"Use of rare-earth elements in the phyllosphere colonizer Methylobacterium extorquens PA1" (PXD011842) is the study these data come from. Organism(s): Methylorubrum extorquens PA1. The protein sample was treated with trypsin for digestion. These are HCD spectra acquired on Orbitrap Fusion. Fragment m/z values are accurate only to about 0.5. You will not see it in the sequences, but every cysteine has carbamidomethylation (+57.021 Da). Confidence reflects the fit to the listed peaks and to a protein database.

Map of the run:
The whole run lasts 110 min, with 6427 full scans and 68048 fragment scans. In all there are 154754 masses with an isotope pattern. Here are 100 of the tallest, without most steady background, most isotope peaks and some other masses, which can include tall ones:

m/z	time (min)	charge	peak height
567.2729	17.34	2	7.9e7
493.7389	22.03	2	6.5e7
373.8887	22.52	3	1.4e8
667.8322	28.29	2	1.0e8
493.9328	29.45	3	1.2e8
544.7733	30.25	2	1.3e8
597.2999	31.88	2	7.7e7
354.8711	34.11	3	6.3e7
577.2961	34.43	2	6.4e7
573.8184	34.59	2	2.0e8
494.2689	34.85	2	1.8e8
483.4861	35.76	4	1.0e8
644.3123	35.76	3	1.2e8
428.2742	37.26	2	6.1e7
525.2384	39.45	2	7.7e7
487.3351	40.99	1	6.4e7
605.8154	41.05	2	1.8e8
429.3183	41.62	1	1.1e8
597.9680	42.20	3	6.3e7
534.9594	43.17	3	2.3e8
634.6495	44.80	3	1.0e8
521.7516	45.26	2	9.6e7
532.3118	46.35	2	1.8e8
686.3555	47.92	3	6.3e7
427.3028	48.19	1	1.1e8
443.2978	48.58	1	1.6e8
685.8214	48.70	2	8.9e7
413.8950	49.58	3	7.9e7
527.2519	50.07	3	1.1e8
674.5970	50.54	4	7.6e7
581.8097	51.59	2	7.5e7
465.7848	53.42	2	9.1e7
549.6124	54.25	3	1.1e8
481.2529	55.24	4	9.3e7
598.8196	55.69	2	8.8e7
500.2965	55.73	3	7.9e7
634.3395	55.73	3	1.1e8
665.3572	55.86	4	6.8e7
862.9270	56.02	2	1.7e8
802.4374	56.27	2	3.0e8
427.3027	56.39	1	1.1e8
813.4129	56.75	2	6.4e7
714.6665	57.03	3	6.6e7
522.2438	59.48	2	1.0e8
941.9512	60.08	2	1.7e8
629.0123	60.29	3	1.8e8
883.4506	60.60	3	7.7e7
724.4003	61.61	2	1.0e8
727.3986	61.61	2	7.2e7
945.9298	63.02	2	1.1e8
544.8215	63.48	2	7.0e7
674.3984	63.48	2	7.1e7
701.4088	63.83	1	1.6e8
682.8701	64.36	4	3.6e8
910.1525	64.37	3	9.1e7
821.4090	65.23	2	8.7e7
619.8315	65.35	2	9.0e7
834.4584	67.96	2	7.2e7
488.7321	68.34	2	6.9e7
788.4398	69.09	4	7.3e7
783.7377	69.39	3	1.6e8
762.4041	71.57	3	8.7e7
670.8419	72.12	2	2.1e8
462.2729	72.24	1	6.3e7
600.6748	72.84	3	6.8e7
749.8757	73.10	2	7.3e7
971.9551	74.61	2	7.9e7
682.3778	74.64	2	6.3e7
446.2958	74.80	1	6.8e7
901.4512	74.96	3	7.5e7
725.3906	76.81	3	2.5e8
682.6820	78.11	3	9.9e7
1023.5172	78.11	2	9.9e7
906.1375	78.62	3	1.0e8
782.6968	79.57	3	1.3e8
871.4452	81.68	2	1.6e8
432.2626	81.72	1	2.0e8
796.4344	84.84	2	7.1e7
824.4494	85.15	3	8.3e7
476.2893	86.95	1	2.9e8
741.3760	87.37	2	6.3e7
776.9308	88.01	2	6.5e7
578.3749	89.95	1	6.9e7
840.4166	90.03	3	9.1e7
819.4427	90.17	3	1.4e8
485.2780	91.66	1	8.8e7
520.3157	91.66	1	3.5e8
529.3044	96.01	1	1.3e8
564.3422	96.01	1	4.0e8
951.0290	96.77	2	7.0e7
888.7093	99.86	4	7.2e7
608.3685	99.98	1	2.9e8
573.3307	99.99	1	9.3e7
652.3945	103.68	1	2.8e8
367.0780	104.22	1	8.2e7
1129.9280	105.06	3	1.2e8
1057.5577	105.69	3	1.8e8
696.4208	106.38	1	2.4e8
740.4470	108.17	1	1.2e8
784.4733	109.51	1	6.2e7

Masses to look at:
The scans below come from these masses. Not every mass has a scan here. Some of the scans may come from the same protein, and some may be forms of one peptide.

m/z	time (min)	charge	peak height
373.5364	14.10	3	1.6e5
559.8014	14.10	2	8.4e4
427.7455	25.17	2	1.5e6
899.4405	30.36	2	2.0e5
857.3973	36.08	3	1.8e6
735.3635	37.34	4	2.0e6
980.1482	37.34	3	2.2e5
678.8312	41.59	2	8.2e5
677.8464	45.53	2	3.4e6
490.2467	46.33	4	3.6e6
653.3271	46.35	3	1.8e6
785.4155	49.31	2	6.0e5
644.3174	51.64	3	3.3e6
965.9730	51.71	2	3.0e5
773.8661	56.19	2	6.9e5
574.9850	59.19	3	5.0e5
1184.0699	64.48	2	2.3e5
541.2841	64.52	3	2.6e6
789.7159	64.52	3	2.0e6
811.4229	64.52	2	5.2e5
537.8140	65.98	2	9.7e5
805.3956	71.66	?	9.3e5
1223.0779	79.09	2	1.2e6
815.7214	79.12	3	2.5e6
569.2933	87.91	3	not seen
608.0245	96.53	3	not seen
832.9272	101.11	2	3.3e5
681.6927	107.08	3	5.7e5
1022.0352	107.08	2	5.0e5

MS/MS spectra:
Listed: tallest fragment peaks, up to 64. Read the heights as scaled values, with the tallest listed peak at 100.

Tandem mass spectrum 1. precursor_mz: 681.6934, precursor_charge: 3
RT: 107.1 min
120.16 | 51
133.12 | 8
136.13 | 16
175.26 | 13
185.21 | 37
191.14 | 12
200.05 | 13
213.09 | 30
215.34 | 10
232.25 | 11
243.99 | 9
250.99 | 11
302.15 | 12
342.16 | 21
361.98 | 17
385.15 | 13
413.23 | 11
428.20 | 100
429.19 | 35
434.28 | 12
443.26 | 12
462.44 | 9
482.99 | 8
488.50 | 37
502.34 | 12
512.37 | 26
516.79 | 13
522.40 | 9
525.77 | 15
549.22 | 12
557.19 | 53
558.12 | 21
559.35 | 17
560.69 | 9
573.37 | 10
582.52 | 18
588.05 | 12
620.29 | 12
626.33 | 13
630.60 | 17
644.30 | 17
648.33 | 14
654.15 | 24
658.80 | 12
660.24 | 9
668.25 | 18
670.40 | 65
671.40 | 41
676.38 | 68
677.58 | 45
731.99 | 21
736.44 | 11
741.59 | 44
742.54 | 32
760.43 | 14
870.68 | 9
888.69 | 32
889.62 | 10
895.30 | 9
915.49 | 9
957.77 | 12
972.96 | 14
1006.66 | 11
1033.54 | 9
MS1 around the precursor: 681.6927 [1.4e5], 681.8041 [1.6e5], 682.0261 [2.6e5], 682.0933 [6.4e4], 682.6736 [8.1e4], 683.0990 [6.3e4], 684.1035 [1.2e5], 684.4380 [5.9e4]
Labelled peaks: 175.26 y1 +R | 232.25 y2 +G | 428.20 y4 +PV | 557.19 y5 +E | 670.40 y6 +L | 741.59 y7 +A | 888.69 y8 +F | 560.69 y10 2+ +TM | 972.96 y17 2+ | 213.09 b2 +VL | 342.16 b3 +E | 512.37 b5 +VA | 760.43 b7 +TF | 185.21 a2 | 120.16 Imm-F | 136.13 Imm-Y | 429.19 y4 isotope | 558.12 y5 isotope | 889.62 y8 isotope
Putative peptide: VLEVATFYTMFALEPVGR, 99%
From: NADH-quinone oxidoreductase, E subunit (Mchl_1210, B7KQ62, Methylorubrum extorquens)

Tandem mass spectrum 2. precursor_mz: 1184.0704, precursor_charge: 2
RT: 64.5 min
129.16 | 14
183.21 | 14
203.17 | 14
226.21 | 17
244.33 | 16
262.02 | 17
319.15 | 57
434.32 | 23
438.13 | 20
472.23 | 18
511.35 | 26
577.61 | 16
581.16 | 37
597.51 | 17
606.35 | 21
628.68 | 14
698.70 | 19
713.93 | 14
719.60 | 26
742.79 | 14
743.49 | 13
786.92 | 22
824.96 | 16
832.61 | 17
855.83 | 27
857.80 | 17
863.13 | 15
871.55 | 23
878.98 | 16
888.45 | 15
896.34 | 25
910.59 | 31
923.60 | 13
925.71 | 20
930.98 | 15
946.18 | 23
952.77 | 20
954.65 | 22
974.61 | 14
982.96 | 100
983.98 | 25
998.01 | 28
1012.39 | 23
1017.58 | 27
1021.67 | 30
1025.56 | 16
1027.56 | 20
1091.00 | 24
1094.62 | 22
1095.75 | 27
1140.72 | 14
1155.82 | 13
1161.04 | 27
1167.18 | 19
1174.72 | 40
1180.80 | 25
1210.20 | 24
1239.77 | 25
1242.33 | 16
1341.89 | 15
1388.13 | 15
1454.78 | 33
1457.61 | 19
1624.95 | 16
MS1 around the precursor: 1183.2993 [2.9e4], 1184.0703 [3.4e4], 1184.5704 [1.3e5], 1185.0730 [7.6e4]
Labelled peaks: 262.02 y2 +SR | 319.15 y3 +G | 434.32 y4 +D | 581.16 y5 +F | 910.59 y8 +ESL | 1025.56 y9 +D | 1239.77 y11 +LT | 1454.78 y13 +NT | 1624.95 y15 +AV | 982.96 y18 2+ +PKD | 743.49 b7 | 1027.56 b10 +AVN | 1457.61 b14 | 244.33 y2-H2O | 896.34 b9-NH3 | 472.23 a5 | 1174.72 prec-H2O 2+
Putative peptide: VSSEPKDAVNTLTDESLFDGSR, 99%
From: NADH-quinone oxidoreductase, E subunit (Mchl_1210, B7KQ62, Methylorubrum extorquens)

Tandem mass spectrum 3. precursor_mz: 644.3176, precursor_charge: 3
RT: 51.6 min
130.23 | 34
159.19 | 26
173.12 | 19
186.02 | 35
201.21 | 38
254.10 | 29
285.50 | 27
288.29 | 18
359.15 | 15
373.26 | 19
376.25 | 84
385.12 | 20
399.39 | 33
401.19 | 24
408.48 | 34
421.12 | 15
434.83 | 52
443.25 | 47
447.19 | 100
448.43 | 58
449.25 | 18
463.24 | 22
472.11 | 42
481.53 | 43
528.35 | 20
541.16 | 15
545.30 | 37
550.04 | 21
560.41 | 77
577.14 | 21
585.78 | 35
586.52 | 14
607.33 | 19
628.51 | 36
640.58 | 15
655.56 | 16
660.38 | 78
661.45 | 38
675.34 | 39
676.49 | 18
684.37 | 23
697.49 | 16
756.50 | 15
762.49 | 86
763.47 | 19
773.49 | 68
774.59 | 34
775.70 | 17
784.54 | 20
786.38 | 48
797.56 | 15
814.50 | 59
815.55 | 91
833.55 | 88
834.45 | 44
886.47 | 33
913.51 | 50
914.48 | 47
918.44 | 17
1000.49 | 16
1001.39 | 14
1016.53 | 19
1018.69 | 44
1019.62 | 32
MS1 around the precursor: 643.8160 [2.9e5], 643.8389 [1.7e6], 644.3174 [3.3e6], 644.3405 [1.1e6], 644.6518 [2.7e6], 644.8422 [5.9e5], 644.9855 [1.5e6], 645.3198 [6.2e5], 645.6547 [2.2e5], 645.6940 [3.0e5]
Labelled peaks: 376.25 y4 | 447.19 y5 +A | 560.41 y6 +L | 675.34 y7 +D | 762.49 y8 +S | 833.55 y9 +A | 481.53 y10 2+ +Q | 1018.69 y11 +G | 814.50 b6 | 913.51 b7 +V | 550.04 b9 2+ +GQ | 585.78 b10 2+ +A | 201.21 a2 | 159.19 Imm-W | 676.49 y7 isotope | 763.47 y8 isotope | 834.45 y9 isotope | 1019.62 y11 isotope
Putative peptide: IDRENWVGQASDLAGSRG, 99%
From: NADH-quinone oxidoreductase, E subunit (Mchl_1210, B7KQ62, Methylorubrum extorquens)

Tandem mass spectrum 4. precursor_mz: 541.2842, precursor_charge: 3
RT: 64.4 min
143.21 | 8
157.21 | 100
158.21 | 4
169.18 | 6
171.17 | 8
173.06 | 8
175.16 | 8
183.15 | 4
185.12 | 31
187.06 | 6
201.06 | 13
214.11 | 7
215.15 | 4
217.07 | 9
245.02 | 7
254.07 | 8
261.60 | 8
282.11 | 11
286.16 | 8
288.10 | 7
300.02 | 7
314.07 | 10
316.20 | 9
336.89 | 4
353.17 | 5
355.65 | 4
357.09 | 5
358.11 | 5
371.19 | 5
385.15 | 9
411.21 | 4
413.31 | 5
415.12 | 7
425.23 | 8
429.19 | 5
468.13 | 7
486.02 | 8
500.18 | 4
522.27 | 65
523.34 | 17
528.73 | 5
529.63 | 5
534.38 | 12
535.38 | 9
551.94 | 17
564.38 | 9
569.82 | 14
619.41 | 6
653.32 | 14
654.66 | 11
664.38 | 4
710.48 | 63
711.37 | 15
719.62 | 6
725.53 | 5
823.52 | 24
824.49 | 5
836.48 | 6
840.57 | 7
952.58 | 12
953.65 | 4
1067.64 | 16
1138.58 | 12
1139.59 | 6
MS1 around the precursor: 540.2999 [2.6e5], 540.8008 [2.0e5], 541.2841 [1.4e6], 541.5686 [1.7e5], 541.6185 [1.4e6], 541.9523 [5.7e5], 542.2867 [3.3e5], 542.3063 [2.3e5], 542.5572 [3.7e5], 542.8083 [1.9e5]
Labelled peaks: 175.16 y1 +R | 288.10 y2 +I | 425.23 y3 +H | 522.27 y4 +P | 261.60 y4 2+ | 653.32 y5 +M | 710.48 y6 +G | 355.65 y6 2+ | 823.52 y7 +L | 952.58 y8 +E | 1067.64 y9 +D | 534.38 y9 2+ | 1138.58 y10 +A | 569.82 y10 2+ | 619.41 y11 2+ +V | 654.66 y12 2+ +A | 719.62 y13 2+ +E | 185.12 b2 +AI | 314.07 b3 +E | 385.15 b4 +A | 286.16 a3 | 157.21 a2 or y1-H2O | 523.34 y4 isotope | 711.37 y6 isotope | 824.49 y7 isotope | 953.65 y8 isotope | 1139.59 y10 isotope
Putative peptide: AIEAVADELGMPHIR, 99%
From: NADH-quinone oxidoreductase, E subunit (Mchl_1210, B7KQ62, Methylorubrum extorquens)

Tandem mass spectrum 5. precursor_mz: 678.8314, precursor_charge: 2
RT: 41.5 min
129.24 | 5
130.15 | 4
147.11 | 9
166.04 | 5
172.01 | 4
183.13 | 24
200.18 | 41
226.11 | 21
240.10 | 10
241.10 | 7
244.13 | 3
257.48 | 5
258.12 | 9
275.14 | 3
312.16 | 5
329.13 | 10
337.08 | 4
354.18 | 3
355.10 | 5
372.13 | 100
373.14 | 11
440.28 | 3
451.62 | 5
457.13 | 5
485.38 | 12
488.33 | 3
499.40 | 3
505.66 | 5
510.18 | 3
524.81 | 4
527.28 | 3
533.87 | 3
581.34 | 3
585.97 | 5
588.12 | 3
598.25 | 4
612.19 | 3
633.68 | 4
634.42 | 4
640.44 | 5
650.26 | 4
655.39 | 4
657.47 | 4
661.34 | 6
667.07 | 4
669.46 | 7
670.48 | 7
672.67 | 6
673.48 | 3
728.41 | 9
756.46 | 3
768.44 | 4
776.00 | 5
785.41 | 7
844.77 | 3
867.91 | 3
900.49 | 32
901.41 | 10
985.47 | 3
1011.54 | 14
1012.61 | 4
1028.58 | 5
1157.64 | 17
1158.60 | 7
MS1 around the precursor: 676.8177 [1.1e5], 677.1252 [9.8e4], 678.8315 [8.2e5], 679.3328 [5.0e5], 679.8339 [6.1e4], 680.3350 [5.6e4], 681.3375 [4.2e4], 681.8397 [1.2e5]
Labelled peaks: 147.11 y1 +K | 275.14 y2 +Q | 372.13 y3 +P | 485.38 y4 +L | 728.41 y6 +GW | 785.41 y7 +G | 900.49 y8 +N(deam) | 1028.58 y9 +Q | 1157.64 y10 +E | 200.18 b2 +AQ | 329.13 b3 +E | 457.13 b4 +Q | 985.47 b9 | 258.12 y2-NH3 | 354.18 y3-H2O | 768.44 y7-NH3 | 1011.54 y9-NH3 | 183.13 b2-NH3 | 312.16 b3-NH3 | 440.28 b4-NH3 | 612.19 b6-NH3 | 373.14 y3 isotope | 901.41 y8 isotope | 1012.61 y9-NH3 isotope | 1158.60 y10 isotope
Putative peptide: AQEQN(deam)GGWLPQK, 99%
From: NADH-quinone oxidoreductase, E subunit (Mchl_1210, B7KQ62, Methylorubrum extorquens)

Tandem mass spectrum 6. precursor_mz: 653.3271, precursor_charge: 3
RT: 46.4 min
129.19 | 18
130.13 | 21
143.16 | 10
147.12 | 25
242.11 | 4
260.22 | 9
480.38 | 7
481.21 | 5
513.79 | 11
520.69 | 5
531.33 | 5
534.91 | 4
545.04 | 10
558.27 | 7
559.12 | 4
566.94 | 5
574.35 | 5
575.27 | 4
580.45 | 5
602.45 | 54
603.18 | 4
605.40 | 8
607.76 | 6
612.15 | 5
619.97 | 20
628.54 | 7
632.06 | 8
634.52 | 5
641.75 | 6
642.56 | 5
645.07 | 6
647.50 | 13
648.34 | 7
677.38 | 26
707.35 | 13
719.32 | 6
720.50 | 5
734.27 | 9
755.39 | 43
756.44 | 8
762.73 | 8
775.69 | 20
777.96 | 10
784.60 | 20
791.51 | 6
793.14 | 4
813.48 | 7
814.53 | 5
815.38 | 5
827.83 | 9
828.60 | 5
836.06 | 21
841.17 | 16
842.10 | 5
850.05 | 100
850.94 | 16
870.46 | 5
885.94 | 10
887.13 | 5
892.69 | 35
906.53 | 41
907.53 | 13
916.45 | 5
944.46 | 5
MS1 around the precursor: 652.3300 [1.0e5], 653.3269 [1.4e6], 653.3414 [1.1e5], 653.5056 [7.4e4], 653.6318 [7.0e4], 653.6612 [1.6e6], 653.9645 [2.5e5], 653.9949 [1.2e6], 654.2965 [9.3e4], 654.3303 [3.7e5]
Labelled peaks: 147.12 y1 +K | 260.22 y2 +I | 605.40 y5 +LTM | 545.04 y9 2+ | 602.45 y10 2+ +D | 755.39 b7 | 870.46 b8 +D | 513.79 b9 2+ +R | 619.97 b11 2+ +PD | 677.38 b12 2+ +D | 734.27 b13 2+ +L | 784.60 b14 2+ +T | 850.05 b15 2+ +M | 906.53 b16 2+ +I | 129.19 y1-H2O | 130.13 y1-NH3 | 841.17 b15-H2O 2+ | 143.16 a2 | 647.50 prec-H2O 3+ | 756.44 b7 isotope
Putative peptide: GLDTPRDDRPDDLTMIK, 99%
From: NADH-quinone oxidoreductase, E subunit (Mchl_1210, B7KQ62, Methylorubrum extorquens)

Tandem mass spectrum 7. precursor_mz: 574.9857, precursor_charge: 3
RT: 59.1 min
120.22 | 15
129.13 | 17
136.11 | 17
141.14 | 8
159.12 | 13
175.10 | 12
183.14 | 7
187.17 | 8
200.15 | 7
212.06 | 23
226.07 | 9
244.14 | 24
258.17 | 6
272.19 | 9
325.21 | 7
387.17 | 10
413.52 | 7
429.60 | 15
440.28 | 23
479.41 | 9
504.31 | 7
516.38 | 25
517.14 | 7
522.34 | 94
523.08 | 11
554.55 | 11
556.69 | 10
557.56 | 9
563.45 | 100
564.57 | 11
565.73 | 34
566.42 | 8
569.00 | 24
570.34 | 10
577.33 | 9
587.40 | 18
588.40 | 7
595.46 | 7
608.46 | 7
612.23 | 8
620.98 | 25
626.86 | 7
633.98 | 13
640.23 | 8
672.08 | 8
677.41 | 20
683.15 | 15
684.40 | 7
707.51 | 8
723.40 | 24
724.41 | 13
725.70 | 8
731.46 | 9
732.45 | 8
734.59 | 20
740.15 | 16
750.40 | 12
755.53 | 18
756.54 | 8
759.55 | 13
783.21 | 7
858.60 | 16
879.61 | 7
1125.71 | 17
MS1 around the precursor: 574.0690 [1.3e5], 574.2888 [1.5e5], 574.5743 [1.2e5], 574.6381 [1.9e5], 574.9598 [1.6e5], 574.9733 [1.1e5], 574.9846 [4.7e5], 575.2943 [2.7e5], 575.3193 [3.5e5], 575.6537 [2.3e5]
Labelled peaks: 175.10 y1 +R | 387.17 y3 +VL | 258.17 y4 2+ +K | 759.55 y6 +ED | 858.60 y7 +V | 479.41 y8 2+ +V | 1125.71 y10 +PA | 563.45 y10 2+ | 620.98 y11 2+ +D | 734.59 y13 2+ +NL | 783.21 y14 2+ +P | 522.34 y14 3+ | 159.12 b2 +AS | 554.55 y10-H2O 2+ | 725.70 y13-H2O 2+ | 141.14 b2-H2O | 570.34 a6 | 677.41 y12 2+ or b7-H2O
Putative peptide: ASPNLDPAVVEDKVLR, 99%
From: NADH-quinone oxidoreductase, E subunit (Mchl_1210, B7KQ62, Methylorubrum extorquens)

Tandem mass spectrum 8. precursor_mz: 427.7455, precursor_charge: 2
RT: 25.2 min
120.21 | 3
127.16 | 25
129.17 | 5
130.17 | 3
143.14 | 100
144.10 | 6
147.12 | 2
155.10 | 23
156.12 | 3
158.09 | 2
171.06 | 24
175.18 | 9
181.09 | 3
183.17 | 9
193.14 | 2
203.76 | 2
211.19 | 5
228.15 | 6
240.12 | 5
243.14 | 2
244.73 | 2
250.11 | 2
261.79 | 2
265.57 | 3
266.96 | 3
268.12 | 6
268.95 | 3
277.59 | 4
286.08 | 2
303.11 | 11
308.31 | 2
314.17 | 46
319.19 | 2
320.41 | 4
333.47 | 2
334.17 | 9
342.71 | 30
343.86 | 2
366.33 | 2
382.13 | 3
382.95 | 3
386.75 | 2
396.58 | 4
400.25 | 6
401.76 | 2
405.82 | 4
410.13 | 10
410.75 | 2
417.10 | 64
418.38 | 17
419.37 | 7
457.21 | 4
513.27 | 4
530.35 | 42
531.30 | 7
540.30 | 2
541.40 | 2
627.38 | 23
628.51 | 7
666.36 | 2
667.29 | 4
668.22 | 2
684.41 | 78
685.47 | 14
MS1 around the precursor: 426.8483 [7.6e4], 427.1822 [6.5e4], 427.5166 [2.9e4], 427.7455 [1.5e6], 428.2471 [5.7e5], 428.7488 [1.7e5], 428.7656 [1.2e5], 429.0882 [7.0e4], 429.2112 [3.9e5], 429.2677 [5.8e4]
Labelled peaks: 175.18 y1 +R | 303.11 y2 +Q | 417.10 y3 +N | 530.35 y4 +I | 627.38 y5 +P | 314.17 y5 2+ | 684.41 y6 +G | 342.71 y6 2+ | 171.06 b2 +GI | 228.15 b3 +G | 158.09 y1-NH3 | 400.25 y3-NH3 | 513.27 y4-NH3 | 143.14 a2 | 531.30 y4 isotope | 628.51 y5 isotope | 685.47 y6 isotope
Putative peptide: GIGPINQR, 99%
From: NADH-quinone oxidoreductase, E subunit (Mchl_1210, B7KQ62, Methylorubrum extorquens)

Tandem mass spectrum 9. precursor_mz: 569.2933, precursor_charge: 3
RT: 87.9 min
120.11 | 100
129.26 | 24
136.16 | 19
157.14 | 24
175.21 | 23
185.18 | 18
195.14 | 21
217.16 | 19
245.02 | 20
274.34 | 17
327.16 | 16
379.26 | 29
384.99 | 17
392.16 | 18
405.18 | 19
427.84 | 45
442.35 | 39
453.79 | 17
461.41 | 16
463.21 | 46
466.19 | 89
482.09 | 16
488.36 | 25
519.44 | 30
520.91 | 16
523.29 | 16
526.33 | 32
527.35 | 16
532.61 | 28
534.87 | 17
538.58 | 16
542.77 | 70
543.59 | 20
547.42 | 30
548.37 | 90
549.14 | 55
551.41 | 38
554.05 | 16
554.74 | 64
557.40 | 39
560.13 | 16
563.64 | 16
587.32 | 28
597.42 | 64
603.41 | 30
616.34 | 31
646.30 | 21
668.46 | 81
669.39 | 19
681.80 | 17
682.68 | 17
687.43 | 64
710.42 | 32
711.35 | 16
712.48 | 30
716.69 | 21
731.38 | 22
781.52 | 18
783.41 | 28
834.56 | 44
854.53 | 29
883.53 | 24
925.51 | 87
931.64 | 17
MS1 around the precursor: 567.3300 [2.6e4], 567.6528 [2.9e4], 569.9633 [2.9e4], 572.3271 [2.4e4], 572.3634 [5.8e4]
Labelled peaks: 175.21 y1 +R | 379.26 y3 +FG | 526.33 y4 +F | 597.42 y5 +A | 668.46 y6 +A | 781.52 y7 +I | 712.48 b6 | 783.41 b7 +A | 854.53 b8 +A | 427.84 b8 2+ | 925.51 b9 +A | 463.21 b9 2+ | 563.64 prec-H2O 3+ | 120.11 Imm-F | 669.39 y6 isotope
Putative peptide: ERPEEAAAAIAAFFGR, 99%
From: Putative alpha/beta hydrolase, putative epoxide hydrolase (TK0001_4560, A0A2N9AV04, Methylorubrum extorquens)

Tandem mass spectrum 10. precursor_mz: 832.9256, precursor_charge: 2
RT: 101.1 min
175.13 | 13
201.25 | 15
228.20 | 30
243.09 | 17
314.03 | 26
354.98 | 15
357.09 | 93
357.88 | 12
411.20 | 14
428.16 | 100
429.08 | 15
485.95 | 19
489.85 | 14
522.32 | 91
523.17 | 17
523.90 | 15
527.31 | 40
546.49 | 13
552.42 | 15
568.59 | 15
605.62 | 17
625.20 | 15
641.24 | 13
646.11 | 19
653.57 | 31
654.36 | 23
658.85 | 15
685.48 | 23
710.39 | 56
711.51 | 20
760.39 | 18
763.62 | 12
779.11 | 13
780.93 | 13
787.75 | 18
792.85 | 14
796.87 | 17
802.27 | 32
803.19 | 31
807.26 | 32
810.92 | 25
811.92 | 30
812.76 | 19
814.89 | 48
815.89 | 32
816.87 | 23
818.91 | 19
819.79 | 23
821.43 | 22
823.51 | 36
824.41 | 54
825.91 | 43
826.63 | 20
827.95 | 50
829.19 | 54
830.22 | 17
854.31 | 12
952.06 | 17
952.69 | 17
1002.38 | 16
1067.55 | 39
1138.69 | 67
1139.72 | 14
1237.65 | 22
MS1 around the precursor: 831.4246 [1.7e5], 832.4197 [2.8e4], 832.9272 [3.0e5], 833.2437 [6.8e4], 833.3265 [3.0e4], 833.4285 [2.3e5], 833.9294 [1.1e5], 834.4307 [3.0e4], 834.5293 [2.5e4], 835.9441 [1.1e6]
Relative to scan 4, this peptide measures about 43.01 Da heavier. Shared peaks include that scan's y1, y4, y5, y6, y7, y9 and y10. Shifted by that mass: scan 4's b2 to 228.20, b3 to 357.09, b4 to 428.16.
Labelled peaks: 175.13 y1 +R | 522.32 y4 +PHI | 653.57 y5 +M | 710.39 y6 +G | 823.51 y7 +L | 1067.55 y9 +DE | 1138.69 y10 +A | 1237.65 y11 +V | 228.20 b2 +(carb)-AI | 357.09 b3 +E | 428.16 b4 +A | 527.31 b5 +V | 429.08 b4 isotope | 523.17 y4 isotope | 711.51 y6 isotope | 1139.72 y10 isotope
Putative peptide: (carb)-AIEAVADELGMPHIR, 85%
From: NADH-quinone oxidoreductase, E subunit (Mchl_1210, B7KQ62, Methylorubrum extorquens)

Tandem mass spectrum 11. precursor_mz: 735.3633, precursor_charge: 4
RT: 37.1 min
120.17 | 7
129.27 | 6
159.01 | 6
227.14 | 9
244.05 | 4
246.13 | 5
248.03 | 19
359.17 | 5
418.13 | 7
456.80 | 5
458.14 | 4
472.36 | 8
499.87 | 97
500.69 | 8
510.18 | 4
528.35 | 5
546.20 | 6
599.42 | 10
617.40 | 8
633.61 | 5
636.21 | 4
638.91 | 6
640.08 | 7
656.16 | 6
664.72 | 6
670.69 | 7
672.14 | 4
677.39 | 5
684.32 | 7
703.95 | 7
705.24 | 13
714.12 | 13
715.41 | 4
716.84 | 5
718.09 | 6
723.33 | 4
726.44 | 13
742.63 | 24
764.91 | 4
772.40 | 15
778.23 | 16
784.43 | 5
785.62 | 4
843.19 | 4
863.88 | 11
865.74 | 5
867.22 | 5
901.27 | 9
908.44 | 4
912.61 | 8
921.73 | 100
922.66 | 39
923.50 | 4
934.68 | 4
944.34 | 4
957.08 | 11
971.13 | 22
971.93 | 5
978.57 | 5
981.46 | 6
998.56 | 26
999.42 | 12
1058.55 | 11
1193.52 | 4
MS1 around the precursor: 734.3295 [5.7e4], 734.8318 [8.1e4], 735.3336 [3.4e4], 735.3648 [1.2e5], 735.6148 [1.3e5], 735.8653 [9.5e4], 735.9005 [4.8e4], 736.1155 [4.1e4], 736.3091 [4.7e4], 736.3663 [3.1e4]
Labelled peaks: 246.13 y2 +AR | 472.36 y4 +PE | 715.41 y6 +EN | 772.40 y7 +G | 901.27 y8 +E | 998.56 y9 +P | 499.87 y9 2+ | 599.42 b5 | 1058.55 b9 | 714.12 b13 2+ | 742.63 b14 2+ +G | 778.23 b15 2+ +A | 863.88 b17 2+ +GD | 971.13 b19 2+ +DV | 981.46 y9-NH3 | 912.61 b18-H2O 2+ | 921.73 b18 2+ or b8 | 999.42 y9 isotope
Putative peptide: VLRTEPPQHPATVGAGDDVPEGENPEAR, 99%
From: NADH-quinone oxidoreductase, E subunit (Mchl_1210, B7KQ62, Methylorubrum extorquens)

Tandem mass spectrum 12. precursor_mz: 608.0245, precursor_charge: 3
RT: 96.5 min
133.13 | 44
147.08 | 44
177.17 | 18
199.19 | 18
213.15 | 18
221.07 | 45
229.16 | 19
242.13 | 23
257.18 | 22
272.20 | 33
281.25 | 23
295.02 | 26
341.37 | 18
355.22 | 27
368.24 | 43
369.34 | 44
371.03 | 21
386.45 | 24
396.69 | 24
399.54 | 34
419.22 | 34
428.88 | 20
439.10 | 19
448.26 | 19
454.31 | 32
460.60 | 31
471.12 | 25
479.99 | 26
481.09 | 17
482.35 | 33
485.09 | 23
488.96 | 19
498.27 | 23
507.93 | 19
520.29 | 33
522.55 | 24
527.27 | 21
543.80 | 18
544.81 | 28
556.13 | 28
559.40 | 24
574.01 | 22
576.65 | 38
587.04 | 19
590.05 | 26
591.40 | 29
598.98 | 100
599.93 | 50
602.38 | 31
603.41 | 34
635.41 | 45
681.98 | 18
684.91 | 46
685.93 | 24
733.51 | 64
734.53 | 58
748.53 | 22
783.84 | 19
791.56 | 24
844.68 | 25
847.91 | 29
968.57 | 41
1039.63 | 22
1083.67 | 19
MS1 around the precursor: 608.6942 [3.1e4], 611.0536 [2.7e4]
Labelled peaks: 272.20 y2 +PR | 498.27 y4 +II | 635.41 y5 +H | 748.53 y6 +L | 968.57 y8 +GY | 485.09 y8 2+ | 1039.63 y9 +A | 520.29 y9 2+ | 576.65 y10 2+ +L | 684.91 y12 2+ +TD | 847.91 y15 2+ +ILV | 242.13 b3 +GAI | 355.22 b4 +L | 454.31 b5 +V | 602.38 prec-H2O 3+
Putative peptide: GAILVTDLAGYLHIIPR, 99%
From: Malectin domain-containing protein (TK0001_1334, A0A2N9AKQ4, Methylorubrum extorquens)

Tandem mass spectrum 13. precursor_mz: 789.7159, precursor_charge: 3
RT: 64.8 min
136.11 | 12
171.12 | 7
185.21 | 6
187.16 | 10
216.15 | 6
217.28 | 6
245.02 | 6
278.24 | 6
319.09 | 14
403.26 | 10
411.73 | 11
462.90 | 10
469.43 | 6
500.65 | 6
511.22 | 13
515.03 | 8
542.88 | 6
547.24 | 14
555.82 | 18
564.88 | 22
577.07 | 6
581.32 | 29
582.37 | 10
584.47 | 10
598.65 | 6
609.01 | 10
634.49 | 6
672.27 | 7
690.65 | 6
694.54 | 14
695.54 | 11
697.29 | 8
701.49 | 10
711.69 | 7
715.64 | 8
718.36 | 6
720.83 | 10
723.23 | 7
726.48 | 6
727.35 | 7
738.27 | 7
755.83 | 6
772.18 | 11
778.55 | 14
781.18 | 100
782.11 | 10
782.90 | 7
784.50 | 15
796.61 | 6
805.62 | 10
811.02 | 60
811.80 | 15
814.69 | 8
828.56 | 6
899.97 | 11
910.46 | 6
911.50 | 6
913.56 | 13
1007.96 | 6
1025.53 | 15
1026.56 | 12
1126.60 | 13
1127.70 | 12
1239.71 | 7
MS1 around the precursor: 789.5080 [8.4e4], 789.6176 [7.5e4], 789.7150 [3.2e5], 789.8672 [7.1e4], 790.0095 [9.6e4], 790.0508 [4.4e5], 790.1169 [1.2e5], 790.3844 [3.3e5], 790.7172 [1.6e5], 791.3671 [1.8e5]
The same neutral mass as scan 2, in a different charge state and at about the same time. Shared peaks include scan 2's y3, y5, y8, y9 and y11.
Labelled peaks: 319.09 y3 +GSR | 581.32 y5 +FD | 694.54 y6 +L | 910.46 y8 +ES | 1025.53 y9 +D | 1126.60 y10 +T | 1239.71 y11 +L | 187.16 b2 +VS | 403.26 b4 +SE | 913.56 b9 | 564.88 b11 2+ +NT | 726.48 b7-NH3 | 555.82 b11-H2O 2+ | 828.56 b16-H2O 2+ | 582.37 y5 isotope | 1026.56 y9 isotope
Putative peptide: VSSEPKDAVNTLTDESLFDGSR, 99%
From: NADH-quinone oxidoreductase, E subunit (Mchl_1210, B7KQ62, Methylorubrum extorquens)

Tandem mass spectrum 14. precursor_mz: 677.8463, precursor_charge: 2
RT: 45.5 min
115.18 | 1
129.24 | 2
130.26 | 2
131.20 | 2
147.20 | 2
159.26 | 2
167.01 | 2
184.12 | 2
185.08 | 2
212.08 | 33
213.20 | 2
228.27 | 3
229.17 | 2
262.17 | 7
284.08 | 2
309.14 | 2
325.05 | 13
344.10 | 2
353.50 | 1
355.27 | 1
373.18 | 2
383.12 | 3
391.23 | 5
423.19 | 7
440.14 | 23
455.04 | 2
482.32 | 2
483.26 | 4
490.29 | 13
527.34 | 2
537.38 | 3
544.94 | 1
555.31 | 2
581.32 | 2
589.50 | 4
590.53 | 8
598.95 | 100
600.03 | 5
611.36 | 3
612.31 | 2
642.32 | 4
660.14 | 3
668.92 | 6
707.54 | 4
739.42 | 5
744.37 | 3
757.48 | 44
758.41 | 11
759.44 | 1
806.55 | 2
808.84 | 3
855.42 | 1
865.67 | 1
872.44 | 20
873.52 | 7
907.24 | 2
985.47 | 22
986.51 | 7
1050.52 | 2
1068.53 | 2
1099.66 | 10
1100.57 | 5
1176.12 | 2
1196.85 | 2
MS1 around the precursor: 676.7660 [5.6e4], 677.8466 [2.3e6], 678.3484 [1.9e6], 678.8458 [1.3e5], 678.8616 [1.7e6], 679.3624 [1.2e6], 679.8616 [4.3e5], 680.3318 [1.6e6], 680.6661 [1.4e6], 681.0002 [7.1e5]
Relative to scan 7, the neutral mass is about 368.26 Da lighter. Shared peaks include scan 7's b2. Shifted by that mass, divided by the ion's charge: scan 7's y6 to 391.23 (y3 here), y7 to 490.29 (y4 here), y10 to 757.48 (y7 here), y14 2+ to 598.95 (y11 2+ here).
Labelled peaks: 147.20 y1 +K | 262.17 y2 +D | 391.23 y3 +E | 490.29 y4 +V | 589.50 y5 +V | 757.48 y7 +PA | 872.44 y8 +D | 985.47 y9 +L | 1099.66 y10 +N | 598.95 y11 2+ +P | 159.26 b2 +AS | 483.26 b5 +PNL | 373.18 y3-H2O | 739.42 y7-H2O | 228.27 a3 | 668.92 prec-H2O 2+ | 758.41 y7 isotope | 873.52 y8 isotope | 986.51 y9 isotope | 1100.57 y10 isotope
Putative peptide: ASPNLDPAVVEDK, 99%
From: NADH-quinone oxidoreductase, E subunit (Mchl_1210, B7KQ62, Methylorubrum extorquens)

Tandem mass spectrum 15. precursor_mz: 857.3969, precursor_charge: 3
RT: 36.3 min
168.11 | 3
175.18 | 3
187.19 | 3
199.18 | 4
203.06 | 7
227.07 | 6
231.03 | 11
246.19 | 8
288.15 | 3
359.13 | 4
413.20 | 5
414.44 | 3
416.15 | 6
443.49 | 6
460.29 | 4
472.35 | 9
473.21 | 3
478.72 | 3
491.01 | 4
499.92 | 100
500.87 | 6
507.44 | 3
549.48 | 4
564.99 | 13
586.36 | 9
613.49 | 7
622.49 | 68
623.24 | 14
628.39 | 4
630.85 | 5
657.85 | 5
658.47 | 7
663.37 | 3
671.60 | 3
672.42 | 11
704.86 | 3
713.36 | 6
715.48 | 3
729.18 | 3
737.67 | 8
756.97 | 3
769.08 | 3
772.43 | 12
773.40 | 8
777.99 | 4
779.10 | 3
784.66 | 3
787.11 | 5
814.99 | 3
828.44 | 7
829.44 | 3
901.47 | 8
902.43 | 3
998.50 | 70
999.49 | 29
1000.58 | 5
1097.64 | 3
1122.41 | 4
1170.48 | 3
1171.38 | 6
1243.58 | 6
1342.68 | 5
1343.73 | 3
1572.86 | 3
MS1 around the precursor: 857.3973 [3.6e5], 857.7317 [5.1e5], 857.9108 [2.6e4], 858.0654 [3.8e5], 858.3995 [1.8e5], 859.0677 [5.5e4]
Compared with scan 11, this peptide measures about 368.26 Da lighter. Recurring here: that scan's y2, y4, y6, y7, y8, y9 and y9 2+. Shifted by that mass, divided by the ion's charge: that scan's b5 to 231.03 (b2 here), b19 2+ to 787.11 (b16 2+ here).
Labelled peaks: 175.18 y1 +R | 246.19 y2 +A | 472.35 y4 +PE | 586.36 y5 +N | 715.48 y6 +E | 772.43 y7 +G | 901.47 y8 +E | 998.50 y9 +P | 499.92 y9 2+ | 756.97 y15 2+ | 231.03 b2 +TE | 1243.58 b13 | 622.49 b13 2+ | 737.67 b15 2+ +DD | 1572.86 b16 +V | 787.11 b16 2+ | 672.42 b6-H2O | 777.99 b16-H2O 2+ | 203.06 a2 | 473.21 y4 isotope | 902.43 y8 isotope | 999.49 y9 isotope
Putative peptide: TEPPQHPATVGAGDDVPEGENPEAR, 99%
From: NADH-quinone oxidoreductase, E subunit (Mchl_1210, B7KQ62, Methylorubrum extorquens)

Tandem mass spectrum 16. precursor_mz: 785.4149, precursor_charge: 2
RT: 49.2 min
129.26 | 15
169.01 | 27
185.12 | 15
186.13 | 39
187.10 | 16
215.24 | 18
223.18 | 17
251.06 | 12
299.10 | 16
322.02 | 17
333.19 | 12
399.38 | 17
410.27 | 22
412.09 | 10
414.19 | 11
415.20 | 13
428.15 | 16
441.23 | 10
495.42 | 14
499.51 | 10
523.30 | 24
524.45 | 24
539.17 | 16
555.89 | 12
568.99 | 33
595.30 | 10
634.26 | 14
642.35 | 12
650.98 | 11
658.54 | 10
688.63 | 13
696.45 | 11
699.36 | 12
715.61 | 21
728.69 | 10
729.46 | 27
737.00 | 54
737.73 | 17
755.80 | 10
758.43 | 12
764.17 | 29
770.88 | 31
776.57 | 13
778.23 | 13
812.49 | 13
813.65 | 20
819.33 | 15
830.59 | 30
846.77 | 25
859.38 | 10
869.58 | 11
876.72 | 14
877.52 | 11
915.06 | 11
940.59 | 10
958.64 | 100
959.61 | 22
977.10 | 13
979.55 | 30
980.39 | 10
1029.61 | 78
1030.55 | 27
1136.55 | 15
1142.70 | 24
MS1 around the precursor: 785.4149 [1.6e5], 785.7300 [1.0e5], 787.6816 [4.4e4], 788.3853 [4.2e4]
Labelled peaks: 415.20 y4 | 642.35 y6 +AR | 729.46 y7 +S | 830.59 y8 +T | 958.64 y10 +GA | 1029.61 y11 +A | 1142.70 y12 +L | 428.15 b4 | 812.49 y8-H2O | 940.59 y10-H2O | 410.27 b4-H2O | 523.30 b5-H2O | 595.30 b6-NH3 | 215.24 a2 | 776.57 prec-H2O 2+ | 959.61 y10 isotope | 1030.55 y11 isotope
Putative peptide: EIGQLAGATSARPEVA, 90%
From: Protein-tyrosine phosphatase, low molecular weight (Mchl_1047, B7KNK6, Methylorubrum extorquens)

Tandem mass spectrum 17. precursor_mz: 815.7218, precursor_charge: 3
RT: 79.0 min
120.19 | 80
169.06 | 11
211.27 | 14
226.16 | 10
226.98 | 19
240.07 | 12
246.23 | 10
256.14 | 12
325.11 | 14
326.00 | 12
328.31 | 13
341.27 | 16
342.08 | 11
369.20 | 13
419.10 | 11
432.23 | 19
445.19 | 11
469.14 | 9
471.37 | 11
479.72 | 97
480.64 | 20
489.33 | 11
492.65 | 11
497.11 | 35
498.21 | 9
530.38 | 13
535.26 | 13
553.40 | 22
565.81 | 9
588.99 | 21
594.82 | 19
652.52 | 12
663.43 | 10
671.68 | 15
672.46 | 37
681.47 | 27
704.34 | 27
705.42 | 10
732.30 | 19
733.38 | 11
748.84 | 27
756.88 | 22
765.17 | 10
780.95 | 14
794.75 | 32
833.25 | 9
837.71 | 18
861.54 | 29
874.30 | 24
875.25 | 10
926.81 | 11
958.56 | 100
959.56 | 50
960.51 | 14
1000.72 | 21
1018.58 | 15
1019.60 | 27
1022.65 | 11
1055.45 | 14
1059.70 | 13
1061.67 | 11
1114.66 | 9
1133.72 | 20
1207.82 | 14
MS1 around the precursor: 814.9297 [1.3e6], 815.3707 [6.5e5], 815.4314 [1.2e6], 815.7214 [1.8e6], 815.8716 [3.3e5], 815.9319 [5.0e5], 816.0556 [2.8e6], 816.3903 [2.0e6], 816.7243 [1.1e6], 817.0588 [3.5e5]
Labelled peaks: 246.23 y2 +AR | 432.23 y3 +W | 732.30 y6 +NAD | 861.54 y7 +E | 958.56 y8 +P | 479.72 y8 2+ | 1059.70 y9 +T | 553.40 b6 | 681.47 b7 +Q | 663.43 b7-H2O | 530.38 y9 2+ or y4-NH3 | 120.19 Imm-F | 733.38 y6 isotope | 959.56 y8 isotope
Putative peptide: LAPAAEQPQDFAFTPENADWAR, 90%
From: NADH-quinone oxidoreductase, E subunit (Mchl_1210, B7KQ62, Methylorubrum extorquens)

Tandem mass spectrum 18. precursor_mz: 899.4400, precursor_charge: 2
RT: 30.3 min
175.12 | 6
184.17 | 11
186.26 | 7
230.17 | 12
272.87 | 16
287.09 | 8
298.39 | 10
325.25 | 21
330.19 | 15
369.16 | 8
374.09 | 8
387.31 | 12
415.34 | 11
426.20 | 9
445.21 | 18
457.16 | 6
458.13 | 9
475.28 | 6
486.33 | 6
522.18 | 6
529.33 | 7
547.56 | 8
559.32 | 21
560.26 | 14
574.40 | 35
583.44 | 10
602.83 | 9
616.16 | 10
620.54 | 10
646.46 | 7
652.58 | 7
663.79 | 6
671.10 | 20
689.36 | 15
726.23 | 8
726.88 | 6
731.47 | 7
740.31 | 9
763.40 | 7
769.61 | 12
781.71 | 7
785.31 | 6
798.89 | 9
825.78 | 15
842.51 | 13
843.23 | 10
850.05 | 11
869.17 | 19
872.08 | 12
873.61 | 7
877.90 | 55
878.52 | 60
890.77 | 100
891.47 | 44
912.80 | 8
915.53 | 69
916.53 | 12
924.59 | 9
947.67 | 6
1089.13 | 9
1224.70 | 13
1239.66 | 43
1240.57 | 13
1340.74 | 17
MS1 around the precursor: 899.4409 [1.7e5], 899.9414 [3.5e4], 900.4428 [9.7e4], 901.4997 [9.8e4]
Labelled peaks: 175.12 y1 +R | 445.21 y4 +AQA | 574.40 y5 +E | 689.36 y6 +D | 915.53 y8 +PE | 522.18 y9 2+ +K | 1239.66 y11 +PV | 620.54 y11 2+ | 1340.74 y12 +T | 671.10 y12 2+ | 763.40 y14 2+ +GQ | 798.89 y15 2+ +A | 842.51 y16 2+ +S | 330.19 b4 | 559.32 b6 +QT | 1224.70 b12 | 184.17 b2-H2O | 458.13 b5 or y8 2+ | 890.77 prec-H2O 2+ | 916.53 y8 isotope | 1240.57 y11 isotope
Putative peptide: (carb)-ASAGQTPVKPEDEAQAR, 90%
From: NADH-quinone oxidoreductase, E subunit (Mchl_1210, B7KQ62, Methylorubrum extorquens)

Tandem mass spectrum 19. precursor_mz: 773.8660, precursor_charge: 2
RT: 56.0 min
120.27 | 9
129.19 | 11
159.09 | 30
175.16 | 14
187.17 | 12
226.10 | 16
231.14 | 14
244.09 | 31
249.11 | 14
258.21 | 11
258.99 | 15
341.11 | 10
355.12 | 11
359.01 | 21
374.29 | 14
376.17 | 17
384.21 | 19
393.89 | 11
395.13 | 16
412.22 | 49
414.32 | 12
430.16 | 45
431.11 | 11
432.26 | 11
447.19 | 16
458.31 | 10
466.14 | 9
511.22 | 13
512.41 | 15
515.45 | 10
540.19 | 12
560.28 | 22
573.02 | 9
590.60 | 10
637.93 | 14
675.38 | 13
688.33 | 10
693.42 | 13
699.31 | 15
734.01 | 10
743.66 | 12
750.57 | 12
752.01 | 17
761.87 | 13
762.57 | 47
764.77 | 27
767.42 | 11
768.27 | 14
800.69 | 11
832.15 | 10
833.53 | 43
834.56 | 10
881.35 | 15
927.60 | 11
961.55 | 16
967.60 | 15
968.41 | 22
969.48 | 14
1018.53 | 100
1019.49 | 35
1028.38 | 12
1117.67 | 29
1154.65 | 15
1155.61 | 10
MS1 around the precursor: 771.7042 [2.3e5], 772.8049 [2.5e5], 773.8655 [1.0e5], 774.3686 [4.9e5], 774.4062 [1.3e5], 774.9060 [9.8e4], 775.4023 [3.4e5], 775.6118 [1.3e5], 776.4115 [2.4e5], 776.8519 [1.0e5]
Against scan 3, this peptide measures about 384.21 Da lighter. The peaks in common include that scan's y4, y5, y6, y7, y8, y9 and y11. Shifted by that mass: that scan's b6 to 430.16 (b3 here).
Labelled peaks: 376.17 y4 | 447.19 y5 +A | 560.28 y6 +L | 675.38 y7 +D | 762.57 y8 +S | 833.53 y9 +A | 961.55 y10 +Q | 1018.53 y11 +G | 1117.67 y12 +V | 244.09 b2 +EN | 430.16 b3 +W | 226.10 b2-H2O | 412.22 b3-H2O | 511.22 b4-H2O | 767.42 b7-H2O | 768.27 b7-NH3 | 764.77 prec-H2O 2+ | 159.09 Imm-W | 431.11 b3 isotope | 834.56 y9 isotope | 1019.49 y11 isotope
Putative peptide: ENWVGQASDLAGSRG, 99%
From: NADH-quinone oxidoreductase, E subunit (Mchl_1210, B7KQ62, Methylorubrum extorquens)

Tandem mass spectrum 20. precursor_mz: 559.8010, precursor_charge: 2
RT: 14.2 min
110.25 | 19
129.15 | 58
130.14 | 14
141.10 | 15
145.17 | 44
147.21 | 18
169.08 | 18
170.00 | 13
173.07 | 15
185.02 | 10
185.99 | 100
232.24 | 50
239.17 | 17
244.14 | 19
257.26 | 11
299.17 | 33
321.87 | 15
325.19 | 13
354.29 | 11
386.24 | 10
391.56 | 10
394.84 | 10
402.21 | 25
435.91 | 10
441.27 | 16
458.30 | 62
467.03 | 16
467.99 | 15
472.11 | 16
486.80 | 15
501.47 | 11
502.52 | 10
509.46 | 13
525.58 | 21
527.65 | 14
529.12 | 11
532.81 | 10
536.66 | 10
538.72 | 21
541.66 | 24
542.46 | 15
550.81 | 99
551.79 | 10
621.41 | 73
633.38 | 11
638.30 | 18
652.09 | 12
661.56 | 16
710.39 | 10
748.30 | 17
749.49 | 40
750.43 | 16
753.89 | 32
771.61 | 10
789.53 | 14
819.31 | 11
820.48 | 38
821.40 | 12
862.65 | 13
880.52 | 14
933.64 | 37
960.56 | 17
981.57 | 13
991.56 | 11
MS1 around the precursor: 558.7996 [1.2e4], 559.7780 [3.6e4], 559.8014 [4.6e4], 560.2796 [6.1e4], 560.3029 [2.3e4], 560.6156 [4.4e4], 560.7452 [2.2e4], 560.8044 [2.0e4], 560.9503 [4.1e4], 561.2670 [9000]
Labelled peaks: 232.24 y2 +GR | 458.30 y4 +PE | 621.41 y5 +Y | 749.49 y6 +K | 820.48 y7 +A | 933.64 y8 +I | 185.99 b2 +GQ | 299.17 b3 +I | 661.56 b6 +AKY | 441.27 y4-NH3 | 169.08 b2-NH3 | 550.81 prec-H2O 2+ | 750.43 y6 isotope | 821.40 y7 isotope
Putative peptide: GQIAKYPEGR, 99%
From: NADH-quinone oxidoreductase, E subunit (Mchl_1210, B7KQ62, Methylorubrum extorquens)

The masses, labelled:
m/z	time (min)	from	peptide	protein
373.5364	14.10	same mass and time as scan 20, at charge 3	GQIAKYPEGR	NADH-quinone oxidoreductase, E subunit (B7KQ62)
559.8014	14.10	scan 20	GQIAKYPEGR	NADH-quinone oxidoreductase, E subunit (B7KQ62)
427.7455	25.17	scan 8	GIGPINQR	NADH-quinone oxidoreductase, E subunit (B7KQ62)
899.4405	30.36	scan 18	(carb)-ASAGQTPVKPEDEAQAR	NADH-quinone oxidoreductase, E subunit (B7KQ62)
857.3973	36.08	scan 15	TEPPQHPATVGAGDDVPEGENPEAR	NADH-quinone oxidoreductase, E subunit (B7KQ62)
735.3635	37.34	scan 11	VLRTEPPQHPATVGAGDDVPEGENPEAR	NADH-quinone oxidoreductase, E subunit (B7KQ62)
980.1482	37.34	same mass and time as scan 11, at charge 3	VLRTEPPQHPATVGAGDDVPEGENPEAR	NADH-quinone oxidoreductase, E subunit (B7KQ62)
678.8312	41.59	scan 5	AQEQN(deam)GGWLPQK	NADH-quinone oxidoreductase, E subunit (B7KQ62)
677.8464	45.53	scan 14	ASPNLDPAVVEDK	NADH-quinone oxidoreductase, E subunit (B7KQ62)
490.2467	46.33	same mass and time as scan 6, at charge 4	GLDTPRDDRPDDLTMIK	NADH-quinone oxidoreductase, E subunit (B7KQ62)
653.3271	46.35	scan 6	GLDTPRDDRPDDLTMIK	NADH-quinone oxidoreductase, E subunit (B7KQ62)
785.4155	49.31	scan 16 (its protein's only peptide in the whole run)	EIGQLAGATSARPEVA	Protein-tyrosine phosphatase, low molecular weight (B7KNK6) (rests on one peptide)
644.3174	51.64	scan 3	IDRENWVGQASDLAGSRG	NADH-quinone oxidoreductase, E subunit (B7KQ62)
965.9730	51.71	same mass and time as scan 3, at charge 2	IDRENWVGQASDLAGSRG	NADH-quinone oxidoreductase, E subunit (B7KQ62)
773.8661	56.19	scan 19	ENWVGQASDLAGSRG	NADH-quinone oxidoreductase, E subunit (B7KQ62)
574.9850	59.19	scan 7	ASPNLDPAVVEDKVLR	NADH-quinone oxidoreductase, E subunit (B7KQ62)
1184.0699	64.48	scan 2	VSSEPKDAVNTLTDESLFDGSR	NADH-quinone oxidoreductase, E subunit (B7KQ62)
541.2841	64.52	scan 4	AIEAVADELGMPHIR	NADH-quinone oxidoreductase, E subunit (B7KQ62)
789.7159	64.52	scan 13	VSSEPKDAVNTLTDESLFDGSR	NADH-quinone oxidoreductase, E subunit (B7KQ62)
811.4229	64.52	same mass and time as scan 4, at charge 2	AIEAVADELGMPHIR	NADH-quinone oxidoreductase, E subunit (B7KQ62)
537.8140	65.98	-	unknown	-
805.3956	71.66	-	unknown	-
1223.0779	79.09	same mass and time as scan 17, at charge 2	LAPAAEQPQDFAFTPENADWAR	NADH-quinone oxidoreductase, E subunit (B7KQ62)
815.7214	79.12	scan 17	LAPAAEQPQDFAFTPENADWAR	NADH-quinone oxidoreductase, E subunit (B7KQ62)
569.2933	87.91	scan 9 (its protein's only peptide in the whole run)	ERPEEAAAAIAAFFGR	Putative alpha/beta hydrolase, putative epoxide hydrolase (A0A2N9AV04) (rests on one peptide)
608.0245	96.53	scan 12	GAILVTDLAGYLHIIPR	Malectin domain-containing protein (A0A2N9AKQ4)
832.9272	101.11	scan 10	(carb)-AIEAVADELGMPHIR	NADH-quinone oxidoreductase, E subunit (B7KQ62)
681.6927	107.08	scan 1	VLEVATFYTMFALEPVGR	NADH-quinone oxidoreductase, E subunit (B7KQ62)
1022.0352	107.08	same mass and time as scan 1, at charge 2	VLEVATFYTMFALEPVGR	NADH-quinone oxidoreductase, E subunit (B7KQ62)

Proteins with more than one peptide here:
- Scans 1, 2, 3, 4, 5, 6, 7, 8, 10, 11, 13, 14, 15, 17, 18, 19 and 20: 15 peptides of NADH-quinone oxidoreductase, E subunit (Mchl_1210, B7KQ62, Methylorubrum extorquens). These scans cover residues 6-37, 49-93, 186-207, 267-283, 287-327, 337-361 and 395-412 of its 412 residues.